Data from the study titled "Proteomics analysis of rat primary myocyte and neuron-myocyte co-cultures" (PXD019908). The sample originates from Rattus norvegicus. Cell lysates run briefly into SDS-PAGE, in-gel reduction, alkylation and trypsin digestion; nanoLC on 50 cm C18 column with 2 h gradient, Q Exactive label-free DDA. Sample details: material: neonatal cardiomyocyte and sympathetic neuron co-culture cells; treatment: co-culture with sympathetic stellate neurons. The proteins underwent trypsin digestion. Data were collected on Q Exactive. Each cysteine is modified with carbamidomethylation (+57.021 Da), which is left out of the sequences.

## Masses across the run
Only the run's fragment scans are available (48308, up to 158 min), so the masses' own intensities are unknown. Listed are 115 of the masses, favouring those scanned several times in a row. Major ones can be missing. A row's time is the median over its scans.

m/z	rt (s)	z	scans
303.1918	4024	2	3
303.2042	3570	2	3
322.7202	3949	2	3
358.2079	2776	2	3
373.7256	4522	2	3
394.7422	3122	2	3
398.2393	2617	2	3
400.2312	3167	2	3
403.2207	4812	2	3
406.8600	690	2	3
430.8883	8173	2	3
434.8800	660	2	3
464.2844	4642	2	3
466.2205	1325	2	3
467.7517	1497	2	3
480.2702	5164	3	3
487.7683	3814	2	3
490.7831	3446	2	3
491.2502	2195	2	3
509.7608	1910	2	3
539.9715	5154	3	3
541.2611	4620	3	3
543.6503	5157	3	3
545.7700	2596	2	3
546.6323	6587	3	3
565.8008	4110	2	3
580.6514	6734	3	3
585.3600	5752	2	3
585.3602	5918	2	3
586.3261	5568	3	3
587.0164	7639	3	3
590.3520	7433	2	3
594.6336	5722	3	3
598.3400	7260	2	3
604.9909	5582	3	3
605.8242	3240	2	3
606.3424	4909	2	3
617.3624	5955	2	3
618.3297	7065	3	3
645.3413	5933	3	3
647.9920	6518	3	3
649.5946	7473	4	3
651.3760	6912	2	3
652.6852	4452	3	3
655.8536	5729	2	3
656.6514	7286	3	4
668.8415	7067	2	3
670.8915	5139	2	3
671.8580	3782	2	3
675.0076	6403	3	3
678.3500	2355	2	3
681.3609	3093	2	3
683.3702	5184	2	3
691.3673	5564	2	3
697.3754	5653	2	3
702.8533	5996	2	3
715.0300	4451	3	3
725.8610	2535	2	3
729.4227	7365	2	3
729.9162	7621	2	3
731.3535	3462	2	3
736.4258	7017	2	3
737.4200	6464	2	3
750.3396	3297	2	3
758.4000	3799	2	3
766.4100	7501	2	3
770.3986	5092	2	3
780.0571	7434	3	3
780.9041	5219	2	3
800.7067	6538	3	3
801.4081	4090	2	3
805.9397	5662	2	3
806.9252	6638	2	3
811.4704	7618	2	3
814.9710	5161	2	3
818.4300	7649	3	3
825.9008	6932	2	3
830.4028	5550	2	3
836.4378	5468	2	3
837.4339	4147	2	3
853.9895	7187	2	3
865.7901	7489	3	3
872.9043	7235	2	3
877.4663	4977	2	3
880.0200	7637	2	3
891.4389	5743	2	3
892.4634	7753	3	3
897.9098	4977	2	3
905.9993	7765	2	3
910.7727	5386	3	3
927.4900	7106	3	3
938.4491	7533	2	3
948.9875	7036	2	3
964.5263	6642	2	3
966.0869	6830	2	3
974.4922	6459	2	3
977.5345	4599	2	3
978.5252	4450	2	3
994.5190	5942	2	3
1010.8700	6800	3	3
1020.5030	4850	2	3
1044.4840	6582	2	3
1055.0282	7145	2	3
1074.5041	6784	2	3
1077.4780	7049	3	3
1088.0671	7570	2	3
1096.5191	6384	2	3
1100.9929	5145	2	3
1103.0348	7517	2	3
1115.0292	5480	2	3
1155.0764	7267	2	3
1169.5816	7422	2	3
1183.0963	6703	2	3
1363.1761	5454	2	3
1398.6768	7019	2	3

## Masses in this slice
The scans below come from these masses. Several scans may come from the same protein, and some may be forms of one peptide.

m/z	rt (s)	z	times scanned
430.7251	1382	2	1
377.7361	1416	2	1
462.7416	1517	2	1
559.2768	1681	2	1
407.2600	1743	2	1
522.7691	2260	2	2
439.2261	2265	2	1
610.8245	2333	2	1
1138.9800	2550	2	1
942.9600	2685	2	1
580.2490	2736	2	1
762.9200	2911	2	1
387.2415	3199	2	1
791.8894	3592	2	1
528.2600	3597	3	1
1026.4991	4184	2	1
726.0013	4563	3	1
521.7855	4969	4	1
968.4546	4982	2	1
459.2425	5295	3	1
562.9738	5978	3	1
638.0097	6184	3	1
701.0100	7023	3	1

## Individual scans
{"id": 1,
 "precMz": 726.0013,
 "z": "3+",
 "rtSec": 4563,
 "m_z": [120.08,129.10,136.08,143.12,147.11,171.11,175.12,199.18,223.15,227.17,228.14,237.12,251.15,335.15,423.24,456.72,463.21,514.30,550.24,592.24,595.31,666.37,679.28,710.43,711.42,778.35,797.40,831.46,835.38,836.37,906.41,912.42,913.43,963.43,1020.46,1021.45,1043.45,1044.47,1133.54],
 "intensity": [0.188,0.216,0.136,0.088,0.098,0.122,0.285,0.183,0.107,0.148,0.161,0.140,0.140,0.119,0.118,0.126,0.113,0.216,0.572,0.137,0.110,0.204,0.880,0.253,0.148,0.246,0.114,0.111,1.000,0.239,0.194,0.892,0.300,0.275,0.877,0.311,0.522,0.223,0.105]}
Peak labels: 175.12 [y1], 335.15 [y2], 463.21 [y3], 550.24 [y4], 679.28 [y5], 778.35 [y6], 835.38 [y7], 906.41 [y8], 963.43 [y9], 1020.46 [y10], 1133.54 [y11], 423.24 [b4], 595.31 [b6], 666.37 [b7], 797.40 [b8], 912.42 [b9], 456.72 [b9(2+)], 1043.45 [b10], 143.12 [internal-LG-CO], 171.11 [internal-LG], 223.15 [internal-IH-CO], 228.14 [internal-LGG], 251.15 [internal-IH]
Putative IDs:
- TAIHTAAMDMLGGAGVESQCR, probability 0.99
Source protein: Hydroxysteroid dehydrogenase-like protein 2 (Hsdl2, Q4V8F9)

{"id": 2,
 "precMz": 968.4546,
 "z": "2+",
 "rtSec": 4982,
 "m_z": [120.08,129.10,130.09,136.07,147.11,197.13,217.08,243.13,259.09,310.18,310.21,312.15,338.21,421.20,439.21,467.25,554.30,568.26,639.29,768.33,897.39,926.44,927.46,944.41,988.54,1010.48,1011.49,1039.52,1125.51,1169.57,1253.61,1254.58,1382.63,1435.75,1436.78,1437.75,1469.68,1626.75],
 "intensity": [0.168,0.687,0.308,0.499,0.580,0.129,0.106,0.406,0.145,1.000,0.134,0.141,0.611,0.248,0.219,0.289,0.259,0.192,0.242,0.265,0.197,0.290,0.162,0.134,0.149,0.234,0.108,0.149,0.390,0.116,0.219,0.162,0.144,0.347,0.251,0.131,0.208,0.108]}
Peak labels: 147.11 [y1], 310.18 [y2], 439.21 [y3], 568.26 [y4], 639.29 [y5], 768.33 [y6], 897.39 [y7], 1010.48 [y8], 1125.51 [y9], 1253.61 [y10], 1382.63 [y11], 1469.68 [y12], 338.21 [b3], 467.25 [b4], 926.44 [b8], 1039.52 [b9], 1626.75 [b14], 129.10 [y1-H2O], 130.09 [y1-NH3], 421.20 [y3-H2O], 197.13 [a2], 310.21 [a3], 217.08 [internal-ES], 243.13 [internal-LE], 259.09 [internal-EE], 136.07 [immonium Y]
Putative IDs:
- (pyro)-QILESEKDLEEAEEYK, probability 0.99
Source protein: Tubulin-specific chaperone A (Tbca, Q6PEC1)

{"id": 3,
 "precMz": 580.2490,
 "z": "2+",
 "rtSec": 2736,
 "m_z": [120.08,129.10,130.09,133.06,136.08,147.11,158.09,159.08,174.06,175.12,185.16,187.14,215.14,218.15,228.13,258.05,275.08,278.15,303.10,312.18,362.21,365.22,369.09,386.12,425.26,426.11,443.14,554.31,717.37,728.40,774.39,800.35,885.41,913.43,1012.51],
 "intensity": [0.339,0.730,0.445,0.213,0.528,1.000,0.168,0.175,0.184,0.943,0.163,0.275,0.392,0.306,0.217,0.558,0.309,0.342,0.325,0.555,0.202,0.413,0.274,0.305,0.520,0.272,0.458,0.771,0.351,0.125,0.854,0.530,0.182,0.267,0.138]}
Peak labels: 175.12 [y1], 312.18 [y2], 425.26 [y3], 554.31 [y4], 717.37 [y5], 774.39 [y6], 885.41 [y7], 275.08 [b2], 386.12 [b3], 443.14 [b4], 158.09 [y1-NH3], 258.05 [b2-NH3], 369.09 [b3-NH3], 426.11 [b4-NH3], 136.08 [immonium Y]
Putative IDs:
- CNQ(-nh3)GYELHR, probability 0.65
- CN(-nh3)QGYELHR, probability 0.10
The site of the modification is ambiguous.
Source protein: EGF-containing fibulin-like extracellular matrix protein 2 (Efemp2, F7FBE9), if the peptide is right

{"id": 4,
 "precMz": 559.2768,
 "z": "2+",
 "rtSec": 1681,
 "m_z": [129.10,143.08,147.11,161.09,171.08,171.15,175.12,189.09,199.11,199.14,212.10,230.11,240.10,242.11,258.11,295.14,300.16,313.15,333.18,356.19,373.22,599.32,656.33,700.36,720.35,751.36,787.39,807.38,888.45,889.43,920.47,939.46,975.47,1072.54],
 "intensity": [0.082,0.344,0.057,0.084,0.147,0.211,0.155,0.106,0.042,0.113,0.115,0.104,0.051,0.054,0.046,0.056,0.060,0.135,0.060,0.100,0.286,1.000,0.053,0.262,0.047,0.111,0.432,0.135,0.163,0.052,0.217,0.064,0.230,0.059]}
Peak labels: 175.12 [y1], 373.22 [y3], 599.32 [y5], 300.16 [y5(2+)], 700.36 [y6], 787.39 [y7], 888.45 [y8], 975.47 [y9], 143.08 [b2], 230.11 [b3], 356.19 [y3-NH3], 212.10 [b3-H2O], 313.15 [b4-H2O], 161.09 [internal-ST-CO], 171.08 [internal-ST-H2O], 189.09 [internal-ST], 199.11 [internal-TP]
Putative IDs:
- AASTSTPEPTR, probability 0.99
Source protein: ENAH, actin regulator (Enah, A0A8I6GMP8)

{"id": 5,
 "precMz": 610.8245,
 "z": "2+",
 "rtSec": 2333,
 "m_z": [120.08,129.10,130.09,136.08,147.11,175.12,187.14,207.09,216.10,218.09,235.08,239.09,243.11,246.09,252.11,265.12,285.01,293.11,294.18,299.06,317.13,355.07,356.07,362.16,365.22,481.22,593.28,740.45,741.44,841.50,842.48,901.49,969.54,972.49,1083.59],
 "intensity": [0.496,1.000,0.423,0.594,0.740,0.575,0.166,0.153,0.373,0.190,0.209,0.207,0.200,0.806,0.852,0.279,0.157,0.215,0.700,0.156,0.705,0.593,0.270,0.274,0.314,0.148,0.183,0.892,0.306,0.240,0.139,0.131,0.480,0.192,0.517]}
Peak labels: 175.12 [y1], 740.45 [y7], 841.50 [y8], 969.54 [y9], 1083.59 [y10], 252.11 [b2], 481.22 [b4], 235.08 [b2-NH3], 362.16 [b3-H2O]
Putative IDs:
- HNQTPGQVALR, probability 0.99
Source protein: Aldo-keto reductase family 1 member C15 (Akr1c15, D3ZF77)

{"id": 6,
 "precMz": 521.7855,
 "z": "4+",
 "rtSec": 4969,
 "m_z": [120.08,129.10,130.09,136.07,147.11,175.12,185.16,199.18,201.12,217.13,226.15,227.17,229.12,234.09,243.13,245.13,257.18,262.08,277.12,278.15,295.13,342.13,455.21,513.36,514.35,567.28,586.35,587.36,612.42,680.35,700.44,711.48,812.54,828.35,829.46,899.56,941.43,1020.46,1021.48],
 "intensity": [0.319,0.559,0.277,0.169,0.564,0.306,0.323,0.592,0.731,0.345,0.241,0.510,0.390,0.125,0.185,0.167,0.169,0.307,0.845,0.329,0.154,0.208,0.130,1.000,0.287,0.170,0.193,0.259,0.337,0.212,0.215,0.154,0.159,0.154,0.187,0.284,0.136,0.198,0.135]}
Peak labels: nothing assigned
Putative IDs: no reliable match

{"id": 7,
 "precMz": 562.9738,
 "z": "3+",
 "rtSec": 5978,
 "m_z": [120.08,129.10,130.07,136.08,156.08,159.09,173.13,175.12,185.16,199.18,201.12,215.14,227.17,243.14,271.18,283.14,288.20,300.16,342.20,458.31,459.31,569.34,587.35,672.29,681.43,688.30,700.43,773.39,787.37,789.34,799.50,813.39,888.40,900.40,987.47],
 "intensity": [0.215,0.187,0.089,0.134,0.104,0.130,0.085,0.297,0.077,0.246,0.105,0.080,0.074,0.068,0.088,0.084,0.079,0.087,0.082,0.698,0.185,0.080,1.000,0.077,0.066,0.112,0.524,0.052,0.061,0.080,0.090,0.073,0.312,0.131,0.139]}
Peak labels: 175.12 [y1], 288.20 [y2], 458.31 [y4], 587.35 [y5], 700.43 [y6], 799.50 [y7], 201.12 [b2], 773.39 [b6], 888.40 [b7], 987.47 [b8], 271.18 [y2-NH3], 569.34 [y5-H2O], 342.20 [y6-NH3(2+)], 173.13 [a2], 199.18 [internal-LI-CO], 227.17 [internal-LI], 300.16 [internal-IEG], 159.09 [immonium W]
Putative IDs:
- VTKEEWDVIEGLIR, probability 0.99
Source protein: 2,4-dienoyl-CoA reductase [(3E)-enoyl-CoA-producing], mitochondrial (Decr1, Q64591)

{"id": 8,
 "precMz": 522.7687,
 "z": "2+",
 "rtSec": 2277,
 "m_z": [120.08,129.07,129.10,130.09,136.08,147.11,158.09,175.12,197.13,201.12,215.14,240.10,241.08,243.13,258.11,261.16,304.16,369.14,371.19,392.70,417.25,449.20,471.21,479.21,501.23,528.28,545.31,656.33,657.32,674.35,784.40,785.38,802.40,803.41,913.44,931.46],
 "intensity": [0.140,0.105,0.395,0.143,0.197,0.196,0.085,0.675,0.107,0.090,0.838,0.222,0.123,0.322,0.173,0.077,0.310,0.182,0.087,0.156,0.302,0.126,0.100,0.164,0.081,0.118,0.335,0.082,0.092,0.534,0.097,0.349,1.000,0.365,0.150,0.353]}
Peak labels: 175.12 [y1], 304.16 [y2], 417.25 [y3], 545.31 [y4], 674.35 [y5], 802.40 [y6], 931.46 [y7], 243.13 [b2], 371.19 [b3], 158.09 [y1-NH3], 528.28 [y4-NH3], 656.33 [y5-H2O], 657.32 [y5-NH3], 784.40 [y6-H2O], 785.38 [y6-NH3], 392.70 [y6-H2O(2+)], 913.44 [y7-H2O], 215.14 [a2], 240.10 [internal-EQ-H2O], 258.11 [internal-EQ]
Putative IDs:
- LEQEQLER, probability 0.99
Source protein: ENAH, actin regulator (Enah, A0A8I6GMP8)

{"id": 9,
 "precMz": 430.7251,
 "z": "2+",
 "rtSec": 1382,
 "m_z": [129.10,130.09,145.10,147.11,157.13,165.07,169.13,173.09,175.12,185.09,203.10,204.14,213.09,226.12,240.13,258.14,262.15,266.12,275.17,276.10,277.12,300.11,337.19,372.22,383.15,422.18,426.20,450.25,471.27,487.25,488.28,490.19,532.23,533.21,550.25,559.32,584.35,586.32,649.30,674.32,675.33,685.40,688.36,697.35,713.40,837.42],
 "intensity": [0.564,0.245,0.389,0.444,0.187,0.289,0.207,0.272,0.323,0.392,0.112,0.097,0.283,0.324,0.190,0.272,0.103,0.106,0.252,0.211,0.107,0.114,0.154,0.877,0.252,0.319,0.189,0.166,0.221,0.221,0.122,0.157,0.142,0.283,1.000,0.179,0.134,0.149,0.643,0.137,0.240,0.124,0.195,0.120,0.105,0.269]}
Peak labels: 147.11 [y1], 204.14 [y2], 275.17 [y3], 488.28 [y6], 559.32 [y7], 688.36 [y8], 173.09 [b2], 129.10 [y1-H2O], 130.09 [y1-NH3], 258.14 [y3-NH3], 145.10 [a2]
Putative IDs:
- TAEAGGVAGK, probability 0.99
Source protein: Poly [ADP-ribose] polymerase 1 (Parp1, P27008)

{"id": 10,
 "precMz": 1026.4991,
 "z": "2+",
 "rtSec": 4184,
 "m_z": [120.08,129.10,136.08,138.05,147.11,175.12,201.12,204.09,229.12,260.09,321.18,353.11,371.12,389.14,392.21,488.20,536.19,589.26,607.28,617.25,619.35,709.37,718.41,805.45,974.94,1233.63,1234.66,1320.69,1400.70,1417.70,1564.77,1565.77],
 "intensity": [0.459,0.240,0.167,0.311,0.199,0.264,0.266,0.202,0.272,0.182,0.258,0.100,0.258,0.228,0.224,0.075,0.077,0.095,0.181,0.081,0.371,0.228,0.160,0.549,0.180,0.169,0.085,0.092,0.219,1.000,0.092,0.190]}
Peak labels: 147.11 [y1], 321.18 [y3], 392.21 [y4], 619.35 [y6], 718.41 [y7], 805.45 [y8], 1233.63 [y13], 1320.69 [y14], 1417.70 [y15], 709.37 [y15(2+)], 1564.77 [y16], 229.12 [b2], 488.20 [b5], 129.10 [y1-H2O], 1400.70 [y15-NH3], 617.25 [b6-H2O], 201.12 [a2], 260.09 [internal-DGS], 120.08 [immonium F]
Putative IDs:
- VEDGSFPSGGNTVSVNLASSK, probability 0.99
Source protein: ENAH, actin regulator (Enah, A0A8I6GMP8)

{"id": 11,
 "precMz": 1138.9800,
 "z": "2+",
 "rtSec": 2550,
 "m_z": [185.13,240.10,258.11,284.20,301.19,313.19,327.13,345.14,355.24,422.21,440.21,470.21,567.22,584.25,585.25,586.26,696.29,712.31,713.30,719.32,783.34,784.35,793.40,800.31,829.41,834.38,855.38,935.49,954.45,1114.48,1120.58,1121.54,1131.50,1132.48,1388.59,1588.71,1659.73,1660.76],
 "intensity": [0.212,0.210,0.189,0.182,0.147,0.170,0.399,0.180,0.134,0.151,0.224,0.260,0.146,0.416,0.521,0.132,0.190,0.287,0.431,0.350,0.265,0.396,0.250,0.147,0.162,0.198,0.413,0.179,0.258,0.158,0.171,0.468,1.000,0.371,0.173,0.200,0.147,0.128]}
Peak labels: 719.32 [y7], 1131.50 [y11], 1388.59 [y13], 1659.73 [y16], 258.11 [b2], 345.14 [b3], 1114.48 [y11-NH3], 240.10 [b2-H2O], 327.13 [b3-H2O], 440.21 [b4-H2O]
Putative IDs:
- EQSICAAEEQPAEDGQSDANK, probability 0.90
Source protein: SEC63 homolog, protein translocation regulator (Sec63, A0A8I5ZYJ9)

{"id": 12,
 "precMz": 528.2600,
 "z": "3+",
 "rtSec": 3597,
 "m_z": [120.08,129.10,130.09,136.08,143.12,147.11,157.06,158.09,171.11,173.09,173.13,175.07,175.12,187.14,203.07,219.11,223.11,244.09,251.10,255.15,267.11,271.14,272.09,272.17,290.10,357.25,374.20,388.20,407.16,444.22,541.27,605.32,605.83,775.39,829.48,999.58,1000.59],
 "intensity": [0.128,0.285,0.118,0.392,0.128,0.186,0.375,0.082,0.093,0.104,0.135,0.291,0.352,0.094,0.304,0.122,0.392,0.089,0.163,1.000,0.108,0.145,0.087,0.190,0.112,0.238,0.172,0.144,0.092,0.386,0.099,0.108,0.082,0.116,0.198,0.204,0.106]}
Peak labels: 147.11 [y1], 357.25 [y3], 829.48 [y7], 999.58 [y9], 203.07 [b2], 290.10 [b3], 129.10 [y1-H2O], 130.09 [y1-NH3], 272.09 [b3-H2O], 175.07 [a2], 136.08 [immonium Y]
Putative IDs:
- SDSYMGLDQTKPLK, probability 0.90
Source protein: SEC63 homolog, protein translocation regulator (Sec63, A0A8I5ZYJ9)

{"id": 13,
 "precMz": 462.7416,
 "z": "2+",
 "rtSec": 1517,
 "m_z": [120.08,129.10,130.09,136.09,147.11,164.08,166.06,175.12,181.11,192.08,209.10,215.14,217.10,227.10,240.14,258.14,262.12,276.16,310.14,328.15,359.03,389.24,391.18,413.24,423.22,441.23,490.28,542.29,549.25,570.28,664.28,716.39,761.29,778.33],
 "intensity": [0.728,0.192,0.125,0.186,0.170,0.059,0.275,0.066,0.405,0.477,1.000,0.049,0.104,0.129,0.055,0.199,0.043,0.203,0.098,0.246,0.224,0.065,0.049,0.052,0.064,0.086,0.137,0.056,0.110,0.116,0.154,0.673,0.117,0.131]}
Peak labels: 147.11 [y1], 276.16 [y2], 389.24 [y3], 490.28 [y4], 716.39 [y6], 209.10 [b2], 129.10 [y1-H2O], 130.09 [y1-NH3], 258.14 [y2-H2O], 181.11 [a2], 215.14 [internal-TL], 227.10 [internal-PE], 310.14 [internal-PET-H2O], 328.15 [internal-PET], 441.23 [internal-PETL]
Putative IDs:
- AHPETLEK, probability 0.99
Source protein: Myoglobin (Mb, Q9QZ76)

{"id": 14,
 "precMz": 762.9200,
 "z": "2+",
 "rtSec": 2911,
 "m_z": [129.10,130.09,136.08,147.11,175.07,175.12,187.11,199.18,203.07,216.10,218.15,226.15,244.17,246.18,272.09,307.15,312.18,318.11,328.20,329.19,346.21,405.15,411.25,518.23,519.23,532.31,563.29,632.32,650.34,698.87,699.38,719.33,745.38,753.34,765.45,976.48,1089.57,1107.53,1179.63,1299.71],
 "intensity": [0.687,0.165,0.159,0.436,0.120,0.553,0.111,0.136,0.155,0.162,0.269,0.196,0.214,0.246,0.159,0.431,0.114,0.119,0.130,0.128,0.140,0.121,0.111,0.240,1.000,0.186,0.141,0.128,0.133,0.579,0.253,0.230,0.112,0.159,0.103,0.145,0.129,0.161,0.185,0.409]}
Peak labels: 147.11 [y1], 218.15 [y2], 346.21 [y3], 532.31 [y5], 976.48 [y9], 1089.57 [y10], 1299.71 [y12], 650.34 [y12(2+)], 698.87 [y13(2+)], 226.15 [b2], 1179.63 [b11], 129.10 [y1-H2O], 130.09 [y1-NH3], 328.20 [y3-H2O], 329.19 [y3-NH3]
Putative IDs:
- KPPLLNNTDSVQAK, probability 0.99
Source protein: Poly [ADP-ribose] polymerase 1 (Parp1, P27008)

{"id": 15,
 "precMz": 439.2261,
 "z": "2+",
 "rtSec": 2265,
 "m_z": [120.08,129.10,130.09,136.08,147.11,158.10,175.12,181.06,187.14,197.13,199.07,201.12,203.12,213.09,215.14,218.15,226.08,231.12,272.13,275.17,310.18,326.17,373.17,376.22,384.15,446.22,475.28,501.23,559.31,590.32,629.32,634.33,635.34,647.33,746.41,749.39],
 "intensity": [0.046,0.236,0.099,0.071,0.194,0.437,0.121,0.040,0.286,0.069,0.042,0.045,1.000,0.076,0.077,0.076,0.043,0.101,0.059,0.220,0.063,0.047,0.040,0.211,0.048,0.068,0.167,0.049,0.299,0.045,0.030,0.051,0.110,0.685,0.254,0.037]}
Peak labels: 147.11 [y1], 218.15 [y2], 275.17 [y3], 376.22 [y4], 475.28 [y5], 590.32 [y6], 647.33 [y7], 746.41 [y8], 231.12 [b2], 129.10 [y1-H2O], 130.09 [y1-NH3], 201.12 [y2-NH3], 629.32 [y7-H2O], 203.12 [a2], 272.13 [internal-VGD], 373.17 [internal-GDVT]
Putative IDs:
- MVGDVTGAK, probability 0.99
Source protein: RCG47484, isoform CRA_a (Ifitm1, A6HXM4)

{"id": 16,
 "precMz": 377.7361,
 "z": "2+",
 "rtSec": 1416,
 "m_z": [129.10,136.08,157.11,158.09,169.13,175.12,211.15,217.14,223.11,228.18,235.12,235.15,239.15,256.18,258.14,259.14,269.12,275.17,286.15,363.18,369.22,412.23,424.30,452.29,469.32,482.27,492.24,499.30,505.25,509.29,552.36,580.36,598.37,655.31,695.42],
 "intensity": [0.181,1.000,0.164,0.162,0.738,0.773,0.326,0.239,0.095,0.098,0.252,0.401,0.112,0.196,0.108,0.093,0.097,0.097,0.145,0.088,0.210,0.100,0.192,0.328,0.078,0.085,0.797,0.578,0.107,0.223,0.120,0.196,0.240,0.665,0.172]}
Peak labels: 175.12 [y1], 499.30 [y5], 598.37 [y6], 256.18 [b2], 580.36 [b6], 157.11 [y1-H2O], 158.09 [y1-NH3], 482.27 [y5-NH3], 239.15 [b2-NH3], 228.18 [a2], 552.36 [a6], 369.22 [precursor-NH3(2+)]
Putative IDs:
- RVGLGPR, probability 0.90
Source protein: ATP-dependent RNA helicase DDX54 (Ddx54, D3ZHY6)

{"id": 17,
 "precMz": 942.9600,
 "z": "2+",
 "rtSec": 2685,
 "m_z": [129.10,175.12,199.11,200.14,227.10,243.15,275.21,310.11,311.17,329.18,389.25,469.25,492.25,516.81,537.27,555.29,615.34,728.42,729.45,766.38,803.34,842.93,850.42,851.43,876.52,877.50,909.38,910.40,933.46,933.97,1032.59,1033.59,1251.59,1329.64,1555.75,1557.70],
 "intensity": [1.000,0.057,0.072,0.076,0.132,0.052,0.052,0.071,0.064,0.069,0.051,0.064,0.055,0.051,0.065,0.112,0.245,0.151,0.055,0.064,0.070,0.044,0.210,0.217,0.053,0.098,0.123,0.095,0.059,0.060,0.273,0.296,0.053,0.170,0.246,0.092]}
Peak labels: 275.21 [y2], 389.25 [y3], 615.34 [y5], 728.42 [y6], 1329.64 [y11], 1555.75 [y13], 329.18 [b3], 555.29 [b5], 129.10 [y1-H2O], 311.17 [b3-H2O], 537.27 [b5-H2O], 933.46 [precursor-H2O(2+)], 469.25 [internal-PENK]
Putative IDs:
- EAKPEPMEEDLPENKK via the M+1 peak, probability 0.90
Source protein: Stress-induced-phosphoprotein 1 (Stip1, O35814)

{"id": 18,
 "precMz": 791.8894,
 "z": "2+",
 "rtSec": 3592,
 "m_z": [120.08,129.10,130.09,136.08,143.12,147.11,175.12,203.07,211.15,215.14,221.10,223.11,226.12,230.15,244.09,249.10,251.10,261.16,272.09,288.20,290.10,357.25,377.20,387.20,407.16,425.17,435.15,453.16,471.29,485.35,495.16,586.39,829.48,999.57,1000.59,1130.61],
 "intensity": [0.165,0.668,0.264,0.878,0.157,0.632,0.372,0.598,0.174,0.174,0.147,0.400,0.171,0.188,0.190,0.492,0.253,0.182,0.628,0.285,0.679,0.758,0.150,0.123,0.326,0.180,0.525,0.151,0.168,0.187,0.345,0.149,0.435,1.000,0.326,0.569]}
Same neutral mass as scan 12, at another charge and at about the same time. The peaks in common include scan 12's b2, b3, y1, y3, y7 and y9.
Peak labels: 147.11 [y1], 357.25 [y3], 485.35 [y4], 586.39 [y5], 829.48 [y7], 999.57 [y9], 1130.61 [y10], 203.07 [b2], 290.10 [b3], 453.16 [b4], 129.10 [y1-H2O], 130.09 [y1-NH3], 272.09 [b3-H2O], 435.15 [b4-H2O], 425.17 [a4], 211.15 [internal-PL], 223.11 [internal-SY-CO], 230.15 [internal-TK], 244.09 [internal-DQ], 251.10 [internal-SY], 136.08 [immonium Y]
Putative IDs:
- SDSYMGLDQTKPLK, probability 0.99
Source protein: SEC63 homolog, protein translocation regulator (Sec63, A0A8I5ZYJ9)

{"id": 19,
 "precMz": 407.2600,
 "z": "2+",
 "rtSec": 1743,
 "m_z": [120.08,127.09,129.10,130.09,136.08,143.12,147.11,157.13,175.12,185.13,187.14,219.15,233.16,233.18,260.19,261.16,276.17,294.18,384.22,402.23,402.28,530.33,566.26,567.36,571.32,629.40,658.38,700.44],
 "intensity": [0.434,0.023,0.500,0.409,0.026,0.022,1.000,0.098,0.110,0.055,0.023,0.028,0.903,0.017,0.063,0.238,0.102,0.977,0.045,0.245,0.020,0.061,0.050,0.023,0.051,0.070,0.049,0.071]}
Peak labels: 147.11 [y1], 402.23 [y4], 530.33 [y5], 629.40 [y6], 700.44 [y7], 185.13 [b2], 129.10 [y1-H2O], 130.09 [y1-NH3], 384.22 [y4-H2O], 157.13 [a2]
Putative IDs:
- LAVKPGTK, probability 0.85
Source protein: Poly [ADP-ribose] polymerase 1 (Parp1, P27008)

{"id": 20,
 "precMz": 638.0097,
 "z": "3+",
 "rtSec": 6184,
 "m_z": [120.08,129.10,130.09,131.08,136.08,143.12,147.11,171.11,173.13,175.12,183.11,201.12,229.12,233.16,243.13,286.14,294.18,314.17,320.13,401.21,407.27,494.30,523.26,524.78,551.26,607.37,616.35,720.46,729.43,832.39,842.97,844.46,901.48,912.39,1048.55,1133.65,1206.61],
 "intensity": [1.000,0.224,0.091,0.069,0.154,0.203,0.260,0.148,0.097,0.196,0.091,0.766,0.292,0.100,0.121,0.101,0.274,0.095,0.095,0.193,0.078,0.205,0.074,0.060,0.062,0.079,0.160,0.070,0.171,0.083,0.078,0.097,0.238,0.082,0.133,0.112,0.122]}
Peak labels: 147.11 [y1], 294.18 [y2], 407.27 [y3], 494.30 [y4], 607.37 [y5], 720.46 [y6], 1133.65 [y10], 229.12 [b2], 286.14 [b3], 129.10 [y1-H2O], 130.09 [y1-NH3], 201.12 [a2], 120.08 [immonium F]
Putative IDs:
- VEGDLAGHGQEVLISLFK, probability 0.99
Source protein: Myoglobin (Mb, Q9QZ76)
Likely also present: VASILHDDCAFLSAFGDLSKPER, charge 4, m/z 637.82; its peaks: 171.11 [b2], 175.12 [y1], 401.21 [y3], 616.35 [y5], 729.43 [y6], 844.46 [y7], 901.48 [y8], 1206.61 [y11]

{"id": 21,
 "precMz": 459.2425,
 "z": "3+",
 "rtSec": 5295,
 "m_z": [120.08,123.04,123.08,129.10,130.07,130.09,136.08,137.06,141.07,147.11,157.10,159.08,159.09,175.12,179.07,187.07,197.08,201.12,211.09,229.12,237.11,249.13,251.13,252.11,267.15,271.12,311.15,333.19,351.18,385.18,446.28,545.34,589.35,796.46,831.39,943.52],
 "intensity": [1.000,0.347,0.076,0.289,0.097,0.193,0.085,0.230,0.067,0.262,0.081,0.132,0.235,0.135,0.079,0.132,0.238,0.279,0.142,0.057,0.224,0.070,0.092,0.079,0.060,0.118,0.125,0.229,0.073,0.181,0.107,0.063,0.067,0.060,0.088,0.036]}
Peak labels: 147.11 [y1], 333.19 [y2], 446.28 [y3], 545.34 [y4], 796.46 [y6], 943.52 [y7], 157.10 [b2], 831.39 [b7], 130.09 [y1-NH3], 129.10 [a2], 159.08 [internal-GE-CO], 187.07 [internal-GE], 252.11 [internal-NH], 351.18 [internal-NHV], 120.08 [immonium F], 159.09 [immonium W]
Putative IDs:
- VGEFFNHVIWK, probability 0.99
Source protein: Phosphatidylinositol-3-phosphatase SAC1 (Sacm1l, Q9ES21)

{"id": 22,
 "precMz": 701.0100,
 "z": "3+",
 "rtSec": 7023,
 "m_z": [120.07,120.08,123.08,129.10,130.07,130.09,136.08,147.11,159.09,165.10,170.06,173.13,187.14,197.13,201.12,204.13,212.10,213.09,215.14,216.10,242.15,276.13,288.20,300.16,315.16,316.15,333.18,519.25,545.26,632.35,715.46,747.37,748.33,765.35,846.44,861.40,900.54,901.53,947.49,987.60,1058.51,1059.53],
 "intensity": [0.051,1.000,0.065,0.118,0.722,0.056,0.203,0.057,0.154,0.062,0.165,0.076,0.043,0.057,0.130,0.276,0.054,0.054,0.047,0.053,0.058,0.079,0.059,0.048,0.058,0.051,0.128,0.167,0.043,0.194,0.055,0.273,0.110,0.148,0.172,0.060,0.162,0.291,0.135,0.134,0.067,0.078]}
Peak labels: nothing assigned
Putative IDs: unknown

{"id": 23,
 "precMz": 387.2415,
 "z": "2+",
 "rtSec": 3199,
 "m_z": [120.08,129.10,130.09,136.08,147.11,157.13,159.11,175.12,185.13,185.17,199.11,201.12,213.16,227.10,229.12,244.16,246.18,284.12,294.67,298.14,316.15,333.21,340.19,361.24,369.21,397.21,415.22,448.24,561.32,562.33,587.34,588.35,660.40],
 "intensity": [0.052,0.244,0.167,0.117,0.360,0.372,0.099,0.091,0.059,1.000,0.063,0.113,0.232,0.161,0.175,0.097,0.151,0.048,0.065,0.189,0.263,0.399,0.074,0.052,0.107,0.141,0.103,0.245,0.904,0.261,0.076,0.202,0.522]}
Peak labels: 147.11 [y1], 246.18 [y2], 333.21 [y3], 448.24 [y4], 561.32 [y5], 660.40 [y6], 213.16 [b2], 129.10 [y1-H2O], 130.09 [y1-NH3], 185.17 [a2], 201.12 [internal-LD-CO], 229.12 [internal-LD], 415.22 [internal-VLDS]
Putative IDs:
- IVLDSVK, probability 0.99
Source protein: Tubulin-specific chaperone A (Tbca, Q6PEC1)

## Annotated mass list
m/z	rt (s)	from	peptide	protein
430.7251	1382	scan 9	TAEAGGVAGK	Parp1
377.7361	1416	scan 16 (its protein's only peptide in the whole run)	RVGLGPR	Ddx54 (rests on one peptide)
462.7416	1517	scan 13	AHPETLEK	Mb
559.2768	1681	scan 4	AASTSTPEPTR	Enah
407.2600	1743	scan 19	LAVKPGTK	Parp1
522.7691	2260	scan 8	LEQEQLER	Enah
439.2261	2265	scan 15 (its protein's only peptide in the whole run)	MVGDVTGAK	Ifitm1 (rests on one peptide)
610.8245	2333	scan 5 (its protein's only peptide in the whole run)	HNQTPGQVALR	Akr1c15 (rests on one peptide)
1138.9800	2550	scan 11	EQSICAAEEQPAEDGQSDANK	Sec63
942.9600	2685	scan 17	EAKPEPMEEDLPENKK via the M+1 peak	Stip1
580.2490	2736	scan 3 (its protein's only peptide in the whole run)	CNQ(-nh3)GYELHR (uncertain)	Efemp2, if the peptide is right (rests on one peptide)
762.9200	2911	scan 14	KPPLLNNTDSVQAK	Parp1
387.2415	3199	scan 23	IVLDSVK	Tbca
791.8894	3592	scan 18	SDSYMGLDQTKPLK	Sec63
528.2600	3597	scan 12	SDSYMGLDQTKPLK	Sec63
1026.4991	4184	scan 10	VEDGSFPSGGNTVSVNLASSK	Enah
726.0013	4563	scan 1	TAIHTAAMDMLGGAGVESQCR	Hsdl2
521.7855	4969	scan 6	unassigned	-
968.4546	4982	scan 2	(pyro)-QILESEKDLEEAEEYK	Tbca
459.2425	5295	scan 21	VGEFFNHVIWK	Sacm1l
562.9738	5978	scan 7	VTKEEWDVIEGLIR	Decr1
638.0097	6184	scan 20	VEGDLAGHGQEVLISLFK	Mb
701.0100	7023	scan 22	unassigned	-

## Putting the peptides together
- Scans 2 and 23: 2 peptides of Tubulin-specific chaperone A (Tbca, Q6PEC1). These scans cover residues 80-95 and 99-105 of its 108 residues.
- Scans 4, 8 and 10: 3 peptides of ENAH, actin regulator (Enah, A0A8I6GMP8). These scans cover residues 204-211, 644-664 and 721-731 of its 807 residues.
- Scans 9, 14 and 19: 3 peptides of Poly [ADP-ribose] polymerase 1 (Parp1, P27008). These scans cover residues 88-97, 655-662 and 748-761 of its 1014 residues.
- Scans 11, 12 and 18: 2 peptides of SEC63 homolog, protein translocation regulator (Sec63, A0A8I5ZYJ9). These scans cover residues 486-506 and 700-713 of its 760 residues.
- Scans 13 and 20: 2 peptides of Myoglobin (Mb, Q9QZ76). These scans cover residues 18-43 of its 154 residues.